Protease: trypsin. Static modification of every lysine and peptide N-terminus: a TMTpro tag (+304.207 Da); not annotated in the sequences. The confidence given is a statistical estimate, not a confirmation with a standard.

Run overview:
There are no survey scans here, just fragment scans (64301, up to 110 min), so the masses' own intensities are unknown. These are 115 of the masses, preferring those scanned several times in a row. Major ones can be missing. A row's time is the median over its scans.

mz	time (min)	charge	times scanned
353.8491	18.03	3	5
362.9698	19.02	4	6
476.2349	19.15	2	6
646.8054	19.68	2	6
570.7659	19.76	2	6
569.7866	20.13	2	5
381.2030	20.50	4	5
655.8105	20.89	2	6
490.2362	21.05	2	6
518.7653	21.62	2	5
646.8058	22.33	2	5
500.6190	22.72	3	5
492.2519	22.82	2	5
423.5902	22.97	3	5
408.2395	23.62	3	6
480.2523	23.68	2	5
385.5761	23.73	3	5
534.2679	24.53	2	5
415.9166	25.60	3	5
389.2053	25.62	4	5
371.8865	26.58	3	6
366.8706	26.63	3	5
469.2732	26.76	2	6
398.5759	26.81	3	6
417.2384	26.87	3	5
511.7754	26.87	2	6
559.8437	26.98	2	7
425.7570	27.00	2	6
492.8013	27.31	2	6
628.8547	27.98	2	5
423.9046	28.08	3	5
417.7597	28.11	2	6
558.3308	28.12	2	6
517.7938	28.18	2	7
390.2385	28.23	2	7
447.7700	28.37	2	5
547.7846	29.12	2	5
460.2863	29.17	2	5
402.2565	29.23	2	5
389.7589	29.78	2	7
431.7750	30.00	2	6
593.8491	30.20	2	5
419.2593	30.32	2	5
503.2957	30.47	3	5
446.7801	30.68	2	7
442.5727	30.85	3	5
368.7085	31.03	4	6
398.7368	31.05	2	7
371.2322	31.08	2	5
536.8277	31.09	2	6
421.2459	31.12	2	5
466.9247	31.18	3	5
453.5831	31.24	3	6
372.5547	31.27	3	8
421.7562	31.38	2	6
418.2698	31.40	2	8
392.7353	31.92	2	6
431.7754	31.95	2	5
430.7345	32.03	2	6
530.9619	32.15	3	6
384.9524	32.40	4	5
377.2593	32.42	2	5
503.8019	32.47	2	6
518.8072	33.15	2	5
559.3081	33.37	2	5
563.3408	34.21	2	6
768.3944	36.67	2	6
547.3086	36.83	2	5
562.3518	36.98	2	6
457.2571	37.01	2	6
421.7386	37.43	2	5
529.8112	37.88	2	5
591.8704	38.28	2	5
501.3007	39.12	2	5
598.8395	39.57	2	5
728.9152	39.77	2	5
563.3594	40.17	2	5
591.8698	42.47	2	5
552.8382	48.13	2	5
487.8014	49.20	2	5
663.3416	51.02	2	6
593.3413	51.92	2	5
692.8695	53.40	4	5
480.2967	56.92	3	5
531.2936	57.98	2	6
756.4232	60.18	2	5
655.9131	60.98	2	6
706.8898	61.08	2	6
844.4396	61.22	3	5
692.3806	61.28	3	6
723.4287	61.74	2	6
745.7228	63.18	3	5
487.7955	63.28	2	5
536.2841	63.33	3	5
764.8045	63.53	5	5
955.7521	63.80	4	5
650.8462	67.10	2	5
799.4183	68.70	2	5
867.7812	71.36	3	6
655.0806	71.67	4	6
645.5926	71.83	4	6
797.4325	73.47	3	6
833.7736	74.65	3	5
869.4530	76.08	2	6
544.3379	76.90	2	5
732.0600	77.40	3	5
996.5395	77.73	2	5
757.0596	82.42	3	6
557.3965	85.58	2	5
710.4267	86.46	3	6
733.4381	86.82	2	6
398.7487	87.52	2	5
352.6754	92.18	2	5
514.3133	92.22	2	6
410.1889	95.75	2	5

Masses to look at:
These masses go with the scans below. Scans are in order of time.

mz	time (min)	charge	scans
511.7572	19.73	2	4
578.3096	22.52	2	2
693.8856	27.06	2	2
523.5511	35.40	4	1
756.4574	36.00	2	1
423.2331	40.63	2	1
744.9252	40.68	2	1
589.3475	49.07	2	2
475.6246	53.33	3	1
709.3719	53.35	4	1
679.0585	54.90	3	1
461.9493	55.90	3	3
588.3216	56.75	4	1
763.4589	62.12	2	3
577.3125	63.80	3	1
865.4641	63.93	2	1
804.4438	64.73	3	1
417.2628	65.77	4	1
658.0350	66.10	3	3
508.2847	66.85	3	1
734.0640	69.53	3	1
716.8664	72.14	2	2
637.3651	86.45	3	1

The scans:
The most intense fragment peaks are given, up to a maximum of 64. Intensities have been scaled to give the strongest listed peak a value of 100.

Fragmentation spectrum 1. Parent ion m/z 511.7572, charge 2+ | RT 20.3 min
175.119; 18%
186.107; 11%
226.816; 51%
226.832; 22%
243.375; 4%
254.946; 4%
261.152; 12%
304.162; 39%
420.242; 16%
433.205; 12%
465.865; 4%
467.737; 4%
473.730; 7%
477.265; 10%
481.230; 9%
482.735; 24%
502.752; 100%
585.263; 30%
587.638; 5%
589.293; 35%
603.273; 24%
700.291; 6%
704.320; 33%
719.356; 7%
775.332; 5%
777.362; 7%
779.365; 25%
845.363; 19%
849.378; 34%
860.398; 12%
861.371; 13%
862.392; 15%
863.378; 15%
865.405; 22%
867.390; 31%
Peak identities: no ion series assigned
Proposed peptide: no reliable match

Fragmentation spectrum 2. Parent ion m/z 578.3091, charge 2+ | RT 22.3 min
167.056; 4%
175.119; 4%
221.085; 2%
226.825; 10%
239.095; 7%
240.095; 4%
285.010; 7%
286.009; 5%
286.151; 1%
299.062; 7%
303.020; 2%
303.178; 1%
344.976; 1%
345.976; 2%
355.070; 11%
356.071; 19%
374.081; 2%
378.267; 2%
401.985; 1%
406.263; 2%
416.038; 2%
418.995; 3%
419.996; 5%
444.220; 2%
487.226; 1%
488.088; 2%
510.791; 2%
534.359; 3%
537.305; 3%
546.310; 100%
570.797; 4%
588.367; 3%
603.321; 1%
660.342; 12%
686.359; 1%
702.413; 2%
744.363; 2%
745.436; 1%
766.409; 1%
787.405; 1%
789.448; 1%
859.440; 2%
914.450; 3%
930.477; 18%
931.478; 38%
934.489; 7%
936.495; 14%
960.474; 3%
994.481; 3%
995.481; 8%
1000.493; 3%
Peak identities: 175.119 -> y1 +R, 303.178 -> y2 +Q, 603.321 -> y5 +VNS, 406.263 -> b1 +T, 766.409 -> b4 +M(ox)VN, 286.151 -> y2-NH3, 487.226 -> y4-NH3, 686.359 -> y6-CH4SO, 588.367 -> b3-CH4SO, 702.413 -> b4-CH4SO, 789.448 -> b5-CH4SO, 378.267 -> a1, 546.310 -> p-CH4SO++
Proposed peptide: TM(ox)VNSQR
Confidence in the match: highly likely

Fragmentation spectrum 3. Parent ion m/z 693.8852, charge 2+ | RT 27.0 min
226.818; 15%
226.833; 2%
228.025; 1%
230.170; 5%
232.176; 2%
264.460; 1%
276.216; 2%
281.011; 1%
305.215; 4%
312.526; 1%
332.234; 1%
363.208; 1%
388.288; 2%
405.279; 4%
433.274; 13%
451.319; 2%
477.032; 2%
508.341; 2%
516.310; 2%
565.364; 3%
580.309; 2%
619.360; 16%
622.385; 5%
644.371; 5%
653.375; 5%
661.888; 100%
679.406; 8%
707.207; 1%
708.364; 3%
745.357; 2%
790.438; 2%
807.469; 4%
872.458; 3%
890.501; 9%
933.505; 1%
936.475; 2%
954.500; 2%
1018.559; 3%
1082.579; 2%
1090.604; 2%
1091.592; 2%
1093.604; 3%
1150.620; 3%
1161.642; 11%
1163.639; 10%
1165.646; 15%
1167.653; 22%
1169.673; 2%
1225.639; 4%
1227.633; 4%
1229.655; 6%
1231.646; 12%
Peak identities: 451.319 -> y1 +K, 508.341 -> y2 +G, 565.364 -> y3 +G, 622.385 -> y4 +G, 679.406 -> y5 +G, 807.469 -> y6 +Q, 954.500 -> y7 +M(ox), 433.274 -> b1 +Q, 580.309 -> b2 +M(ox), 708.364 -> b3 +Q, 790.438 -> y6-NH3, 890.501 -> y7-CH4SO, 516.310 -> b2-CH4SO, 644.371 -> b3-CH4SO, 872.458 -> b7-CH4SO, 405.279 -> a1, 661.888 -> p-CH4SO++, 305.215 -> tag ion
Proposed peptide: QM(ox)QGGGGK
Confidence in the match: highly likely

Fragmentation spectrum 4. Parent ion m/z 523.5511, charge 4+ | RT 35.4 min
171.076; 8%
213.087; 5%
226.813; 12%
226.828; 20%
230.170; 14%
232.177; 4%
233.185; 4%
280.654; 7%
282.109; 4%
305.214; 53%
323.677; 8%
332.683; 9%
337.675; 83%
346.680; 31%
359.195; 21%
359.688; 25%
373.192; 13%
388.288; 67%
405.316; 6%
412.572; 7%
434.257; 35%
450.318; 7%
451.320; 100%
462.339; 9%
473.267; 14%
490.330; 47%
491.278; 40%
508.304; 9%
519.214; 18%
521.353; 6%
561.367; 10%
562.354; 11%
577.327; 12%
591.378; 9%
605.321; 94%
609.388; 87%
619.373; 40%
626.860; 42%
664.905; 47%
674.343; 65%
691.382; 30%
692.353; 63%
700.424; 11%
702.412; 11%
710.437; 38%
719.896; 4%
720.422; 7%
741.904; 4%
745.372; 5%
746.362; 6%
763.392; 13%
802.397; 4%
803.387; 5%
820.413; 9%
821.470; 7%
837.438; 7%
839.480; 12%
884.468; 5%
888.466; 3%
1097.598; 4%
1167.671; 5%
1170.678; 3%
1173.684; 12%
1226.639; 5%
Peak identities: 451.320 -> y1 +K, 609.388 -> y3 +SA, 710.437 -> y4 +T, 839.480 -> y5 +E, 664.905 -> y7++ +GK, 700.424 -> y8++ +A, 434.257 -> b1 +E, 491.278 -> b2 +G, 605.321 -> b3 +N, 692.353 -> b4 +S, 763.392 -> b5 +A, 820.413 -> b6 +G, 626.860 -> b7++ +K, 691.382 -> b8++ +E, 741.904 -> b9++ +T, 591.378 -> y3-H2O, 821.470 -> y5-H2O, 473.267 -> b2-H2O, 674.343 -> b4-H2O, 746.362 -> b5-NH3, 802.397 -> b6-H2O, 803.387 -> b6-NH3, 577.327 -> a3, 462.339 -> int(GK-CO), 490.330 -> int(GK), 561.367 -> int(AGK), 562.354 -> int(KE), 619.373 -> int(GKE), 720.422 -> int(GKET), 305.214 -> tag ion
Proposed peptide: EGNSAGKETSAK
Confidence in the match: almost certain

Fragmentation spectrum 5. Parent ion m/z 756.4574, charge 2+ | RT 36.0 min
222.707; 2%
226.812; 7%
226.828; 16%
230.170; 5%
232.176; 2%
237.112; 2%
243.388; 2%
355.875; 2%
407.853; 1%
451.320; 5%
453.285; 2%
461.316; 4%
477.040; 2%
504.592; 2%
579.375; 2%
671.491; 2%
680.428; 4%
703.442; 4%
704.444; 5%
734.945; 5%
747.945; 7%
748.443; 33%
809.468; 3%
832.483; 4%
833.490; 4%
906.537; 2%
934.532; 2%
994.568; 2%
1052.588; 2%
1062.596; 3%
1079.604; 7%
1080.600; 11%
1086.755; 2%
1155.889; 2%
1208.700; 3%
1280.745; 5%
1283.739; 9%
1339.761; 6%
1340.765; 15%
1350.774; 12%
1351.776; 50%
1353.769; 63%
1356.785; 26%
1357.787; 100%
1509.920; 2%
Peak identities: 451.320 -> y1 +K, 579.375 -> y2 +Q, 680.428 -> y3 +T, 809.468 -> y4 +E, 461.316 -> b1 +R, 703.442 -> b3 +IE, 832.483 -> b4 +E, 747.945 -> p-NH3++, 833.490 -> b4 M+1
Proposed peptide: RIEETQK
Confidence in the match: highly likely

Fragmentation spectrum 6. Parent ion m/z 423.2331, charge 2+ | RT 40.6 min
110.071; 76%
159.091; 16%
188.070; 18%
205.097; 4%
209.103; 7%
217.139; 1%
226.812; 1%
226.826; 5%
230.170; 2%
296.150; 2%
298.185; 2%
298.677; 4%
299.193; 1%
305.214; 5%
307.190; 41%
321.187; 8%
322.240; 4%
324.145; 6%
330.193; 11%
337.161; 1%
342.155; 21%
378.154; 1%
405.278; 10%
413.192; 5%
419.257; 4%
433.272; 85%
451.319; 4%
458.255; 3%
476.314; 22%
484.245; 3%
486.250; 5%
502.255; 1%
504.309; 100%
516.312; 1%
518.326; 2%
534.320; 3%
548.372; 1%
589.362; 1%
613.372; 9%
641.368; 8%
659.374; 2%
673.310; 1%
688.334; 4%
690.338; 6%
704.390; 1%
Peak identities: no ion series assigned
Proposed peptide: no confident match

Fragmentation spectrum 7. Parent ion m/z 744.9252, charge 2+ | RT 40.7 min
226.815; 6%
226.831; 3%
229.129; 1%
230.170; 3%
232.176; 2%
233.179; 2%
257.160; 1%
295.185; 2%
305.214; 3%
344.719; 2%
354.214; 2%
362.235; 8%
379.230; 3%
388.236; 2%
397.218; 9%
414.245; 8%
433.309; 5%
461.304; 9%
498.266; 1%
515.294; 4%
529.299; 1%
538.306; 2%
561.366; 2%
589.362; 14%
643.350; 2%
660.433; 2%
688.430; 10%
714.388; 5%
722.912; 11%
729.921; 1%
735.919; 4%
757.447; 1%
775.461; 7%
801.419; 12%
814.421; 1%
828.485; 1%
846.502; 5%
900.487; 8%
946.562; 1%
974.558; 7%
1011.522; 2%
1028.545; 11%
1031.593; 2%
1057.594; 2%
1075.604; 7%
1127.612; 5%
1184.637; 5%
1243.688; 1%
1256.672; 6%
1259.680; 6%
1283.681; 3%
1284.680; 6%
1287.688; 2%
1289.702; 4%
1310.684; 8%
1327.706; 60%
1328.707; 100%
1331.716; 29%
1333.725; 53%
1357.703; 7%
Peak identities: 414.245 -> y4, 515.294 -> y5 +T, 643.350 -> y6 +Q, 714.388 -> y7 +A, 801.419 -> y8 +S, 900.487 -> y9 +V, 1028.545 -> y10 +Q, 1127.612 -> y11 +V, 362.235 -> b1 +G, 461.304 -> b2 +V, 589.362 -> b3 +Q, 688.430 -> b4 +V, 775.461 -> b5 +S, 846.502 -> b6 +A, 974.558 -> b7 +Q, 1075.604 -> b8 +T, 1243.688 -> b10 +PA, 229.129 -> y2-NH3, 397.218 -> y4-NH3, 498.266 -> y5-NH3, 1011.522 -> y10-NH3, 757.447 -> b5-H2O, 828.485 -> b6-H2O, 1057.594 -> b8-H2O, 433.309 -> a2, 561.366 -> a3, 660.433 -> a4, 946.562 -> a7, 735.919 -> p-H2O++, 305.214 -> tag ion
Proposed peptide: GVQVSAQTPAAR
Confidence in the match: almost certain

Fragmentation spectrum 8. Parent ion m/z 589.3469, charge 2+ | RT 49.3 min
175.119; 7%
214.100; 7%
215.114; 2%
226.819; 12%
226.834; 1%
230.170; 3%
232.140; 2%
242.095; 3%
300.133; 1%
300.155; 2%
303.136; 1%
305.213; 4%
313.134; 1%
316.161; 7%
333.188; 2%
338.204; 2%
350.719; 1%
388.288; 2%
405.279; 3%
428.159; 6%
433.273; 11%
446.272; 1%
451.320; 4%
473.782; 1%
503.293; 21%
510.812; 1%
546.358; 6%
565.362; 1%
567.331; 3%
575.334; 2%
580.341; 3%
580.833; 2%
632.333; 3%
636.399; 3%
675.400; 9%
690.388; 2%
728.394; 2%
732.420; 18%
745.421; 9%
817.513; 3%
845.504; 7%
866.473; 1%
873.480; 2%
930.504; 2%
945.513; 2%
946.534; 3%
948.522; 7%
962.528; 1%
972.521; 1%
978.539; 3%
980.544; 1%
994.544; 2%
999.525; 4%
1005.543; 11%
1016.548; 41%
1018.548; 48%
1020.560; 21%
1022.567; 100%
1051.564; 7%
Peak identities: 175.119 -> y1 +R, 232.140 -> y2 +G, 333.188 -> y3 +T, 446.272 -> y4 +I, 503.293 -> y5 +G, 632.333 -> y6 +E, 745.421 -> y7 +L, 433.273 -> b1 +Q, 546.358 -> b2 +L, 675.400 -> b3 +E, 732.420 -> b4 +G, 845.504 -> b5 +I, 215.114 -> y2-NH3, 316.161 -> y3-NH3, 728.394 -> y7-NH3, 405.279 -> a1, 817.513 -> a5, 580.341 -> p-H2O++, 580.833 -> p-NH3++, 300.155 -> int(LEG), 305.213 -> tag ion
Proposed peptide: QLEGITGR
Confidence in the match: almost certain

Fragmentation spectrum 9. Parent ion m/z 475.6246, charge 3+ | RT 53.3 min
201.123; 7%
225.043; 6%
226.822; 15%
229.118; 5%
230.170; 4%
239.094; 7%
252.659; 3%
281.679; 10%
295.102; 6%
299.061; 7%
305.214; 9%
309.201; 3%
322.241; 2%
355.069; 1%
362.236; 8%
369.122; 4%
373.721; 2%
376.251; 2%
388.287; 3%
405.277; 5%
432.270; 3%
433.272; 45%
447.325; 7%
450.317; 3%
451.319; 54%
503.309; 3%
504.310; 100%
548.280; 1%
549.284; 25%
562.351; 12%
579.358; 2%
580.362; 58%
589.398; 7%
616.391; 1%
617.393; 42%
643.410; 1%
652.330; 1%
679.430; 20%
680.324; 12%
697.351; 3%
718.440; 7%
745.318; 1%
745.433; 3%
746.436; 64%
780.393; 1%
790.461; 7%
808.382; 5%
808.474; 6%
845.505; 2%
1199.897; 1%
Peak identities: 451.319 -> y1 +K, 580.362 -> y2 +E, 679.430 -> y3 +V, 808.474 -> y4 +E, 433.272 -> b1 +Q, 504.310 -> b2 +A, 617.393 -> b3 +L, 746.436 -> b4 +E, 845.505 -> b5 +V, 562.351 -> y2-H2O, 281.679 -> y2-H2O++, 790.461 -> y4-H2O, 405.277 -> a1, 589.398 -> a3, 718.440 -> a4, 201.123 -> int(EV-CO), 229.118 -> int(EV), 305.214 -> tag ion
Proposed peptide: QALEVEK
Confidence in the match: almost certain

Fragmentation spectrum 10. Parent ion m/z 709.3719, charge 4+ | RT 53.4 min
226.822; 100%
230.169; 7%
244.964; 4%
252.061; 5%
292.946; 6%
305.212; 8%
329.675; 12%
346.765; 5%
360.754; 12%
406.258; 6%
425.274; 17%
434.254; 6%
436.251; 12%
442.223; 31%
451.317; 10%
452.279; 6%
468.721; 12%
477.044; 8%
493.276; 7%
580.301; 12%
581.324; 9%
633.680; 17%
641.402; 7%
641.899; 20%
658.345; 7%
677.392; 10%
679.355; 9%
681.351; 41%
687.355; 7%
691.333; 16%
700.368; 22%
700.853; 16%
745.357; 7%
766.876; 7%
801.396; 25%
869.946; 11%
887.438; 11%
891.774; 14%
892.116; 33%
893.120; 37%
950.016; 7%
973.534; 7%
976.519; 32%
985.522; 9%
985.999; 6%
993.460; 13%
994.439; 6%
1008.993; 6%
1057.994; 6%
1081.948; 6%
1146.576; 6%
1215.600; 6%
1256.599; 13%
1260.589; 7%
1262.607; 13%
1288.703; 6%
Peak identities: 451.317 -> y1 +K, 360.754 -> y3++ +LR, 425.274 -> y4++ +E, 950.016 -> y12++, 633.680 -> y12+++, 1146.576 -> y15++ +DYD, 406.258 -> b1 +T, 658.345 -> b3 +HD, 329.675 -> b3++, 468.721 -> b5++ +YD, 993.460 -> b13++, 305.212 -> tag ion
Proposed peptide: THDYDLYYRPNQDELRK
Confidence in the match: highly likely

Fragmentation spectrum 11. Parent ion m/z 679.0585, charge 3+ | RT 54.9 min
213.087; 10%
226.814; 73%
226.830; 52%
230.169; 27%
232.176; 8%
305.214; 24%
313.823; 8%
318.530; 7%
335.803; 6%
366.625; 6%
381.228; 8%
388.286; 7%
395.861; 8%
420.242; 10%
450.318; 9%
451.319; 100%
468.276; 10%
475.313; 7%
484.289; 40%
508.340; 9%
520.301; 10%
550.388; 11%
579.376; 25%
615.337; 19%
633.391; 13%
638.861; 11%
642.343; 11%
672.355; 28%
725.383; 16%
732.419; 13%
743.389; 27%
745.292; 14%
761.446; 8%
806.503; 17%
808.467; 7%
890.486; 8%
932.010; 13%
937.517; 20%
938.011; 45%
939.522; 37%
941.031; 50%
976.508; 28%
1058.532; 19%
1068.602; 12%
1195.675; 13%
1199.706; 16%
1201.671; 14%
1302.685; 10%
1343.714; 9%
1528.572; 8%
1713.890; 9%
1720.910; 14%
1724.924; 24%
Peak identities: 451.319 -> y1 +K, 579.376 -> y2 +Q, 806.503 -> y4 +NI, 1068.602 -> y6 +FD, 808.467 -> y8++ +KN(deam), 420.242 -> b1 +D, 484.289 -> b3++ +KN(deam), 615.337 -> b5++ +FD, 1343.714 -> b6 +N, 672.355 -> b6++, 305.214 -> tag ion
Proposed peptide: DKN(deam)FDNIQK
Confidence in the match: almost certain

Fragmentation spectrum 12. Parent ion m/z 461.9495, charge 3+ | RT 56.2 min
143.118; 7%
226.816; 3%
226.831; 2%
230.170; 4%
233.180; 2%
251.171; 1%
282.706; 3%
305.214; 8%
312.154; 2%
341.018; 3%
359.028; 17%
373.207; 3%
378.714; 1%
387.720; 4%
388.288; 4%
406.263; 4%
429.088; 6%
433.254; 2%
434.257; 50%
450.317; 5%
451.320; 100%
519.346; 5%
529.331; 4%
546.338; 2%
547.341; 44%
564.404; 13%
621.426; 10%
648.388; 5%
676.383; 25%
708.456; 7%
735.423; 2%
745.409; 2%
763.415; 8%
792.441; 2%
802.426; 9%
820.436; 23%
Peak identities: 451.320 -> y1 +K, 564.404 -> y2 +L, 282.706 -> y2++, 621.426 -> y3 +G, 708.456 -> y4 +S, 434.257 -> b1 +E, 547.341 -> b2 +L, 676.383 -> b3 +E, 763.415 -> b4 +S, 820.436 -> b5 +G, 529.331 -> b2-H2O, 745.409 -> b4-H2O, 802.426 -> b5-H2O, 406.263 -> a1, 519.346 -> a2, 648.388 -> a3, 735.423 -> a4, 792.441 -> a5, 305.214 -> tag ion
Proposed peptide: ELESGLK
Confidence in the match: almost certain

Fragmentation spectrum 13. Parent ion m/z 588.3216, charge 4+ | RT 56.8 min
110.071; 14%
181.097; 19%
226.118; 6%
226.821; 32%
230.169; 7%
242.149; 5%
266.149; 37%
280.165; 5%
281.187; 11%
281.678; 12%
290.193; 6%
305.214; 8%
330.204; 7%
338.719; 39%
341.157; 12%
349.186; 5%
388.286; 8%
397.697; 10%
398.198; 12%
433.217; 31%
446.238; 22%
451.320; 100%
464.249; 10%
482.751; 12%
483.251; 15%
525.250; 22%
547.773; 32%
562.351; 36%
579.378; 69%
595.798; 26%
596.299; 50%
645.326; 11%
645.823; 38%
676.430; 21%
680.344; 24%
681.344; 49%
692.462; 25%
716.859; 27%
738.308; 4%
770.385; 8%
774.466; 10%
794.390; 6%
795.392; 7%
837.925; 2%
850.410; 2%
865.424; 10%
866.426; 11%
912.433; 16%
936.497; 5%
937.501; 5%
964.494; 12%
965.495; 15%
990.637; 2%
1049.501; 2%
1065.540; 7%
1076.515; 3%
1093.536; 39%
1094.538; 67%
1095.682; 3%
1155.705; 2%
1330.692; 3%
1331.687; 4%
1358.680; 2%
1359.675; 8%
Peak identities: 451.320 -> y1 +K, 579.378 -> y2 +Q, 290.193 -> y2++, 676.430 -> y3 +P, 338.719 -> y3++, 912.433 -> b5, 1049.501 -> b6 +H, 525.250 -> b6++, 645.823 -> b8++ +QL, 681.344 -> b9++ +A, 716.859 -> b10++ +A, 837.925 -> b12++ +LE, 562.351 -> y2-NH3, 281.678 -> y2-NH3++, 330.204 -> y3-NH3++, 1155.705 -> y8-H2O, 226.118 -> int(PQ), 242.149 -> int(QL), 110.071 -> immonium H, 305.214 -> tag ion
Proposed peptide: YSDNQHQLAALEPQK
Confidence in the match: almost certain

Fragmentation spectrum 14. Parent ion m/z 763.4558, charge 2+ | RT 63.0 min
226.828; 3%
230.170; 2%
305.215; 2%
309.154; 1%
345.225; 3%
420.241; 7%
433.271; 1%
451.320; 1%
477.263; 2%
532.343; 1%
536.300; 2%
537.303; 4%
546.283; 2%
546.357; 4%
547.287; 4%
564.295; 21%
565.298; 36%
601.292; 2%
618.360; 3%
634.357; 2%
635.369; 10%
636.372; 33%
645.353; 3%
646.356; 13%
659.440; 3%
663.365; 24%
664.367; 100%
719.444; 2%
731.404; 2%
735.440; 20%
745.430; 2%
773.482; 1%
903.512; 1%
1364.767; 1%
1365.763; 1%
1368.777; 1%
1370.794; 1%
Peak identities: 451.320 -> y1 +K, 433.271 -> b1 +Q, 532.343 -> b2 +V, 635.369 -> y3-H2O, 305.215 -> tag ion
Proposed peptide: QVIEVSDK
Confidence in the match: about even
Next best: NIIEEATK (less likely)
More than one sequence is compatible with the scan.

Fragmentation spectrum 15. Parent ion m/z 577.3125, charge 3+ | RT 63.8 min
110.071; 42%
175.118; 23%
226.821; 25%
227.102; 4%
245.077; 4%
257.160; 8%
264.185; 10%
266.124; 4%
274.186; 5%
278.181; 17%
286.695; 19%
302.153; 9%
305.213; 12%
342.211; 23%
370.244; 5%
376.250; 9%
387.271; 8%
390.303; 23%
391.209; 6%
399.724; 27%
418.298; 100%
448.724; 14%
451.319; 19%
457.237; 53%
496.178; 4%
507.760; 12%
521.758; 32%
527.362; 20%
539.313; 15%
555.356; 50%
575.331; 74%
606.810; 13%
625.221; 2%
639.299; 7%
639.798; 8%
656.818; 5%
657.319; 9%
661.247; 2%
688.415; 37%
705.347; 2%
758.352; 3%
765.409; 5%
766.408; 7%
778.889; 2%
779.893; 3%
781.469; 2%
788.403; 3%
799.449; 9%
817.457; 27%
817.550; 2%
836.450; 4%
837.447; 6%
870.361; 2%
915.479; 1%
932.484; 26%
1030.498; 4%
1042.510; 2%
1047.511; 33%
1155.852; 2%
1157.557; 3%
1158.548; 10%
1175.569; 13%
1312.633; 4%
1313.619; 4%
Peak identities: 175.118 -> y1 +R, 274.186 -> y2 +V, 387.271 -> y3 +L, 575.331 -> y5 +GM, 688.415 -> y6 +I, 817.457 -> y7 +E, 932.484 -> y8 +D, 1047.511 -> y9 +D, 1175.569 -> y10 +Q, 1312.633 -> y11 +H, 656.818 -> y11++, 418.298 -> b1 +L, 555.356 -> b2 +H, 278.181 -> b2++, 342.211 -> b3++ +Q, 399.724 -> b4++ +D, 457.237 -> b5++ +D, 1042.510 -> b6 +E, 521.758 -> b6++, 606.810 -> b8++ +IG, 257.160 -> y2-NH3, 370.244 -> y3-NH3, 799.449 -> y7-H2O, 1157.557 -> y10-H2O, 1158.548 -> y10-NH3, 391.209 -> b4-NH3++, 448.724 -> b5-NH3++, 390.303 -> a1, 527.362 -> a2, 245.077 -> int(DE), 266.124 -> int(HQ), 302.153 -> int(IGM), 496.178 -> int(HQDD), 110.071 -> immonium H, 305.213 -> tag ion
Proposed peptide: LHQDDEIGMLVR
Confidence in the match: almost certain

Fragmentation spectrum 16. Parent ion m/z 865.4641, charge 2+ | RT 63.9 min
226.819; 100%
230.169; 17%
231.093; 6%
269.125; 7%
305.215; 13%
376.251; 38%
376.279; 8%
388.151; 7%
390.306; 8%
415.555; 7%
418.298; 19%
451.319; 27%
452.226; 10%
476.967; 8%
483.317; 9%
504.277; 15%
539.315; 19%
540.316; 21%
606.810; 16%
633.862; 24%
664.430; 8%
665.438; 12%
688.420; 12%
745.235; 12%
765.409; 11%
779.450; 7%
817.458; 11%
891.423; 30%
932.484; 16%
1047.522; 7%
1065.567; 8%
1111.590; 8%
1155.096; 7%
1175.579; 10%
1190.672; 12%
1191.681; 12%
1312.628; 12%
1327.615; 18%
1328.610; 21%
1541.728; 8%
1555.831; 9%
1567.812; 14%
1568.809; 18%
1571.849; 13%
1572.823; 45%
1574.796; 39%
The same neutral mass as scan 15, in a different charge state and at about the same time. Recurring here: that scan's b1, b8++, y6, y7, y8, y9, y10 and y11.
Peak identities: 688.420 -> y6, 817.458 -> y7 +E, 932.484 -> y8 +D, 1047.522 -> y9 +D, 1175.579 -> y10 +Q, 1312.628 -> y11 +H, 418.298 -> b1 +L, 606.810 -> b8++, 1555.831 -> b11 +MLV, 390.306 -> a1, 305.215 -> tag ion
Proposed peptide: LHQDDEIGMLVR
Confidence in the match: almost certain

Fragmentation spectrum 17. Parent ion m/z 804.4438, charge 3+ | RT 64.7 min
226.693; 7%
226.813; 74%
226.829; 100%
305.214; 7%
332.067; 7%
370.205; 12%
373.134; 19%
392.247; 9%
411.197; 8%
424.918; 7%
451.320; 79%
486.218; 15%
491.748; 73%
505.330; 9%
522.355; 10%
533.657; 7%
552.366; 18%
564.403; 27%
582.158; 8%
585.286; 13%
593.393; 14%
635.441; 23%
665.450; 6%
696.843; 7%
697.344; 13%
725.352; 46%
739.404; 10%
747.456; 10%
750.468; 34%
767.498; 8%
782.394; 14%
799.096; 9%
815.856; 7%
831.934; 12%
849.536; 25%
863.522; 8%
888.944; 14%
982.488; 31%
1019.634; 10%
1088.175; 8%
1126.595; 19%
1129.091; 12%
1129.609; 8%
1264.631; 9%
Peak identities: 451.320 -> y1 +K, 564.403 -> y2 +L, 635.441 -> y3 +A, 750.468 -> y4 +D, 849.536 -> y5 +V, 1019.634 -> y7 +GI, 739.404 -> b3 +RYD, 370.205 -> b3++, 982.488 -> b5 +QD, 491.748 -> b5++, 1264.631 -> b8 +PAN, 696.843 -> b9++ +Q, 725.352 -> b10++ +G, 888.944 -> b13++ +IVD, 411.197 -> int(PANQ), 305.214 -> tag ion
Proposed peptide: RYDQDPANQGIVDALK
Confidence in the match: almost certain

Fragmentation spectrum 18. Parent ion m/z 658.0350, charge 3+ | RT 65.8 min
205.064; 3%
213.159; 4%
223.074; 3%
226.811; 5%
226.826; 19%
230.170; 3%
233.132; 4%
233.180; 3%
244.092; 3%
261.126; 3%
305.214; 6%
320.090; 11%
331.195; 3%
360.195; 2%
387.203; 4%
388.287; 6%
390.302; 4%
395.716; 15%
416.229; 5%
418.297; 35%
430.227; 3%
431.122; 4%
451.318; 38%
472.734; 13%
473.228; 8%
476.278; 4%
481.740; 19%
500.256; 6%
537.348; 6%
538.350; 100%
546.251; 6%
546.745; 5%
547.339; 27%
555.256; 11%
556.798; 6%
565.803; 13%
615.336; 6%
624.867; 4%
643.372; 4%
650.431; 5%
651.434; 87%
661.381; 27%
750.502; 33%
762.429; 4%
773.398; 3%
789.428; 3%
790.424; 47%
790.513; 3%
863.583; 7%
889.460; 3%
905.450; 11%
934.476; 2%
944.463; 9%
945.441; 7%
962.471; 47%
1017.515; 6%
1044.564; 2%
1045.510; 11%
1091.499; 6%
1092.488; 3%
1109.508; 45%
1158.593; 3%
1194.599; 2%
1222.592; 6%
Peak identities: 451.318 -> y1 +K, 538.350 -> y2 +S, 651.434 -> y3 +L, 750.502 -> y4 +V, 863.583 -> y5 +I, 418.297 -> b1 +I, 547.339 -> b2 +E, 661.381 -> b3 +N, 790.424 -> b4 +E, 905.450 -> b5 +N(deam), 962.471 -> b6 +G, 1109.508 -> b7 +M(ox), 1222.592 -> b8 +I, 643.372 -> b3-H2O, 773.398 -> b4-NH3, 944.463 -> b6-H2O, 945.441 -> b6-NH3, 1045.510 -> b7-CH4SO, 1091.499 -> b7-H2O, 1092.488 -> b7-NH3, 1158.593 -> b8-CH4SO, 390.302 -> a1, 762.429 -> a4, 934.476 -> a6, 1194.599 -> a8, 205.064 -> int(GM(ox)), 213.159 -> int(IV), 233.132 -> int(M(ox)I-CO), 244.092 -> int(EN), 261.126 -> int(M(ox)I), 320.090 -> int(N(deam)GM(ox)), 360.195 -> int(M(ox)IV), 305.214 -> tag ion
Proposed peptide: IENEN(deam)GM(ox)IVLSK
Confidence in the match: almost certain

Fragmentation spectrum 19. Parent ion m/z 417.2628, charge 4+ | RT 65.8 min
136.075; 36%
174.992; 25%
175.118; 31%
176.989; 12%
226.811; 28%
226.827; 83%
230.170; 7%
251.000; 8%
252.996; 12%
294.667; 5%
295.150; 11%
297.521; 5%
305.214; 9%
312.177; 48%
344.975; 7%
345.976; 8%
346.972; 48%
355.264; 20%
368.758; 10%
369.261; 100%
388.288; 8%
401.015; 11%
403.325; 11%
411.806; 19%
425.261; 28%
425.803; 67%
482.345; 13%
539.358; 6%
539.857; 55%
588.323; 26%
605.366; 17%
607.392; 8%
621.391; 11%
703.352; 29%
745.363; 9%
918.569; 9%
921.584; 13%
Peak identities: 175.118 -> y1 +R, 312.177 -> y2 +H, 425.261 -> y3 +L, 588.323 -> y4 +Y, 294.667 -> y4++, 703.352 -> y5 +D, 369.261 -> b1++ +K, 425.803 -> b2++ +L, 482.345 -> b3++ +L, 539.857 -> b4++ +D, 621.391 -> b5++ +Y, 295.150 -> y2-NH3, 136.075 -> immonium Y, 305.214 -> tag ion
Proposed peptide: KLLDYLHR
Confidence in the match: almost certain

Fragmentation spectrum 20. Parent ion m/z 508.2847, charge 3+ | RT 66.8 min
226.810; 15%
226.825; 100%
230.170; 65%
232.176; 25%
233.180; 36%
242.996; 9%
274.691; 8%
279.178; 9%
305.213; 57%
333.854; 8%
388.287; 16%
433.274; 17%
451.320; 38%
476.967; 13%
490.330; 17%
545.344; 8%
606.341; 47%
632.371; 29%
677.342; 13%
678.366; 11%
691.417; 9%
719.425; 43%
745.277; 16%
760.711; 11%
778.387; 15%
Peak identities: 545.344 -> y5, 632.371 -> y6 +S, 433.274 -> b1 +Q, 677.342 -> b3 +DE, 778.387 -> b4 +T, 305.213 -> tag ion
Proposed peptide: QDETLSGILSR
Confidence in the match: highly likely

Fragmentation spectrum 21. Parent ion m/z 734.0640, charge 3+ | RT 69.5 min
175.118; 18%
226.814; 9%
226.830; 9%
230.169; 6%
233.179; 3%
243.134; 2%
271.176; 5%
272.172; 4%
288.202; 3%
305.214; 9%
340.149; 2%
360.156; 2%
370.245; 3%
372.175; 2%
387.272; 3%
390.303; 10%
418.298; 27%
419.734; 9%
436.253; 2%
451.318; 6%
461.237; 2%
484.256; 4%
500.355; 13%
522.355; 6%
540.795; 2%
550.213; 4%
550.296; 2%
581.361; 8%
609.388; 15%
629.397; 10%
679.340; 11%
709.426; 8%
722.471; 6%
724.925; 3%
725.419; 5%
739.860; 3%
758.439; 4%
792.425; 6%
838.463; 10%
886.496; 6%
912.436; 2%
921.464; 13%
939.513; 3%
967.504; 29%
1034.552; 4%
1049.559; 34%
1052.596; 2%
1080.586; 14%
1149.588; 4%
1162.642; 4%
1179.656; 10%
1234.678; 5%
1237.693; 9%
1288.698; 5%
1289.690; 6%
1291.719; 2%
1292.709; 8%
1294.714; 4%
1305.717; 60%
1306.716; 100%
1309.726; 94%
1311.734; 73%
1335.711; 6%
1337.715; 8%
Peak identities: 451.318 -> y1 +K, 522.355 -> y2 +A, 609.388 -> y3 +S, 722.471 -> y4 +L, 436.253 -> b1 +M, 550.296 -> b2 +N, 679.340 -> b3 +E, 792.425 -> b4 +I, 921.464 -> b5 +E, 1034.552 -> b6 +I, 305.214 -> tag ion
Proposed peptide: MNEIEIDSNQLSAK
Confidence in the match: highly likely

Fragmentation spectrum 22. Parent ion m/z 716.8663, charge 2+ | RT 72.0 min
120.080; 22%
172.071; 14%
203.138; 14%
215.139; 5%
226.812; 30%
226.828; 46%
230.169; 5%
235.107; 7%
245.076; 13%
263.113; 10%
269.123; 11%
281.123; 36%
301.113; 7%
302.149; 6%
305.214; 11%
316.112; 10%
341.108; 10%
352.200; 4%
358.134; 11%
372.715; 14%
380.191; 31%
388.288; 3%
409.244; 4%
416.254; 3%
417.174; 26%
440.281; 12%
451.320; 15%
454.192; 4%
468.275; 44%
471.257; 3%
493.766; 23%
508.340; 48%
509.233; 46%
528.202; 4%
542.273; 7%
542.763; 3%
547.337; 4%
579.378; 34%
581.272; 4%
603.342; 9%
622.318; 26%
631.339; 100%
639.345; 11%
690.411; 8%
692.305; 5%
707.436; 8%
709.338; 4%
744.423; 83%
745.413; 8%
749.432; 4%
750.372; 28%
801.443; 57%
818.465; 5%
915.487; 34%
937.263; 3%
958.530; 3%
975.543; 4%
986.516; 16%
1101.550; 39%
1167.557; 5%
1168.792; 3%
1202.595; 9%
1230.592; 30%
Peak identities: 203.138 -> y2 +IA, 468.275 -> b1 +Y, 631.339 -> b2 +Y, 744.423 -> b3 +L, 801.443 -> b4 +G, 915.487 -> b5 +N, 986.516 -> b6 +A, 1101.550 -> b7 +D, 1230.592 -> b8 +E, 440.281 -> a1, 603.342 -> a2, 958.530 -> a6, 1202.595 -> a8, 301.113 -> int(NAD), 316.112 -> int(ADE), 358.134 -> int(GNAD), 305.214 -> tag ion
Proposed peptide: YYLGNADEIA
Confidence in the match: almost certain

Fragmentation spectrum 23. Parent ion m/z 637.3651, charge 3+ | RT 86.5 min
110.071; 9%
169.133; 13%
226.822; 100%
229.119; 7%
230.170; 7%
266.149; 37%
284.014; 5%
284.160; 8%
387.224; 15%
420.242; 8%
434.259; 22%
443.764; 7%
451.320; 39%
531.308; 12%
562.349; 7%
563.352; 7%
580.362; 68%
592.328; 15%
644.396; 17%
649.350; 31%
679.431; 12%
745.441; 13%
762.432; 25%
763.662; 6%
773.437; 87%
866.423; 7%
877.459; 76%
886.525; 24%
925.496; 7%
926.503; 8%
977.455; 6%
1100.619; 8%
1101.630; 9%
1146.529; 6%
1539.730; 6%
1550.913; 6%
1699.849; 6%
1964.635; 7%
Peak identities: 451.320 -> y1 +K, 580.362 -> y2 +E, 679.431 -> y3 +V, 925.496 -> y5 +DM, 434.259 -> b1 +Q(deam), 531.308 -> b2 +P, 644.396 -> b3 +L, 773.437 -> b4 +E, 886.525 -> b5 +L, 1100.619 -> b7 +VD, 562.349 -> y2-H2O, 745.441 -> a4, 229.119 -> int(VE), 1101.630 -> b7 M+1
Proposed peptide: Q(deam)PLELVDMVEK
Confidence in the match: almost certain

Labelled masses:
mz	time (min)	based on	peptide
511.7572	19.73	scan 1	unlabelled
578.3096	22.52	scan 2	TM(ox)VNSQR
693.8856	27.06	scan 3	QM(ox)QGGGGK
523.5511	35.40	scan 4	EGNSAGKETSAK
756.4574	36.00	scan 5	RIEETQK
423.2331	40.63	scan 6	unlabelled
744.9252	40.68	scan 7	GVQVSAQTPAAR
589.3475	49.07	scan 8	QLEGITGR
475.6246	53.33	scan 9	QALEVEK
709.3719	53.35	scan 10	THDYDLYYRPNQDELRK
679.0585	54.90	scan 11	DKN(deam)FDNIQK
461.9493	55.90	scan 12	ELESGLK
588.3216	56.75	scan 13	YSDNQHQLAALEPQK
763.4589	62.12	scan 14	QVIEVSDK (only a guess)
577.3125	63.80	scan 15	LHQDDEIGMLVR
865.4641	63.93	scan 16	LHQDDEIGMLVR
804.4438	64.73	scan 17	RYDQDPANQGIVDALK
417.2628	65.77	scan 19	KLLDYLHR
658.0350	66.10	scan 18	IENEN(deam)GM(ox)IVLSK
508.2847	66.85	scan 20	QDETLSGILSR
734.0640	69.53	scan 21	MNEIEIDSNQLSAK
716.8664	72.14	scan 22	YYLGNADEIA
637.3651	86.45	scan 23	Q(deam)PLELVDMVEK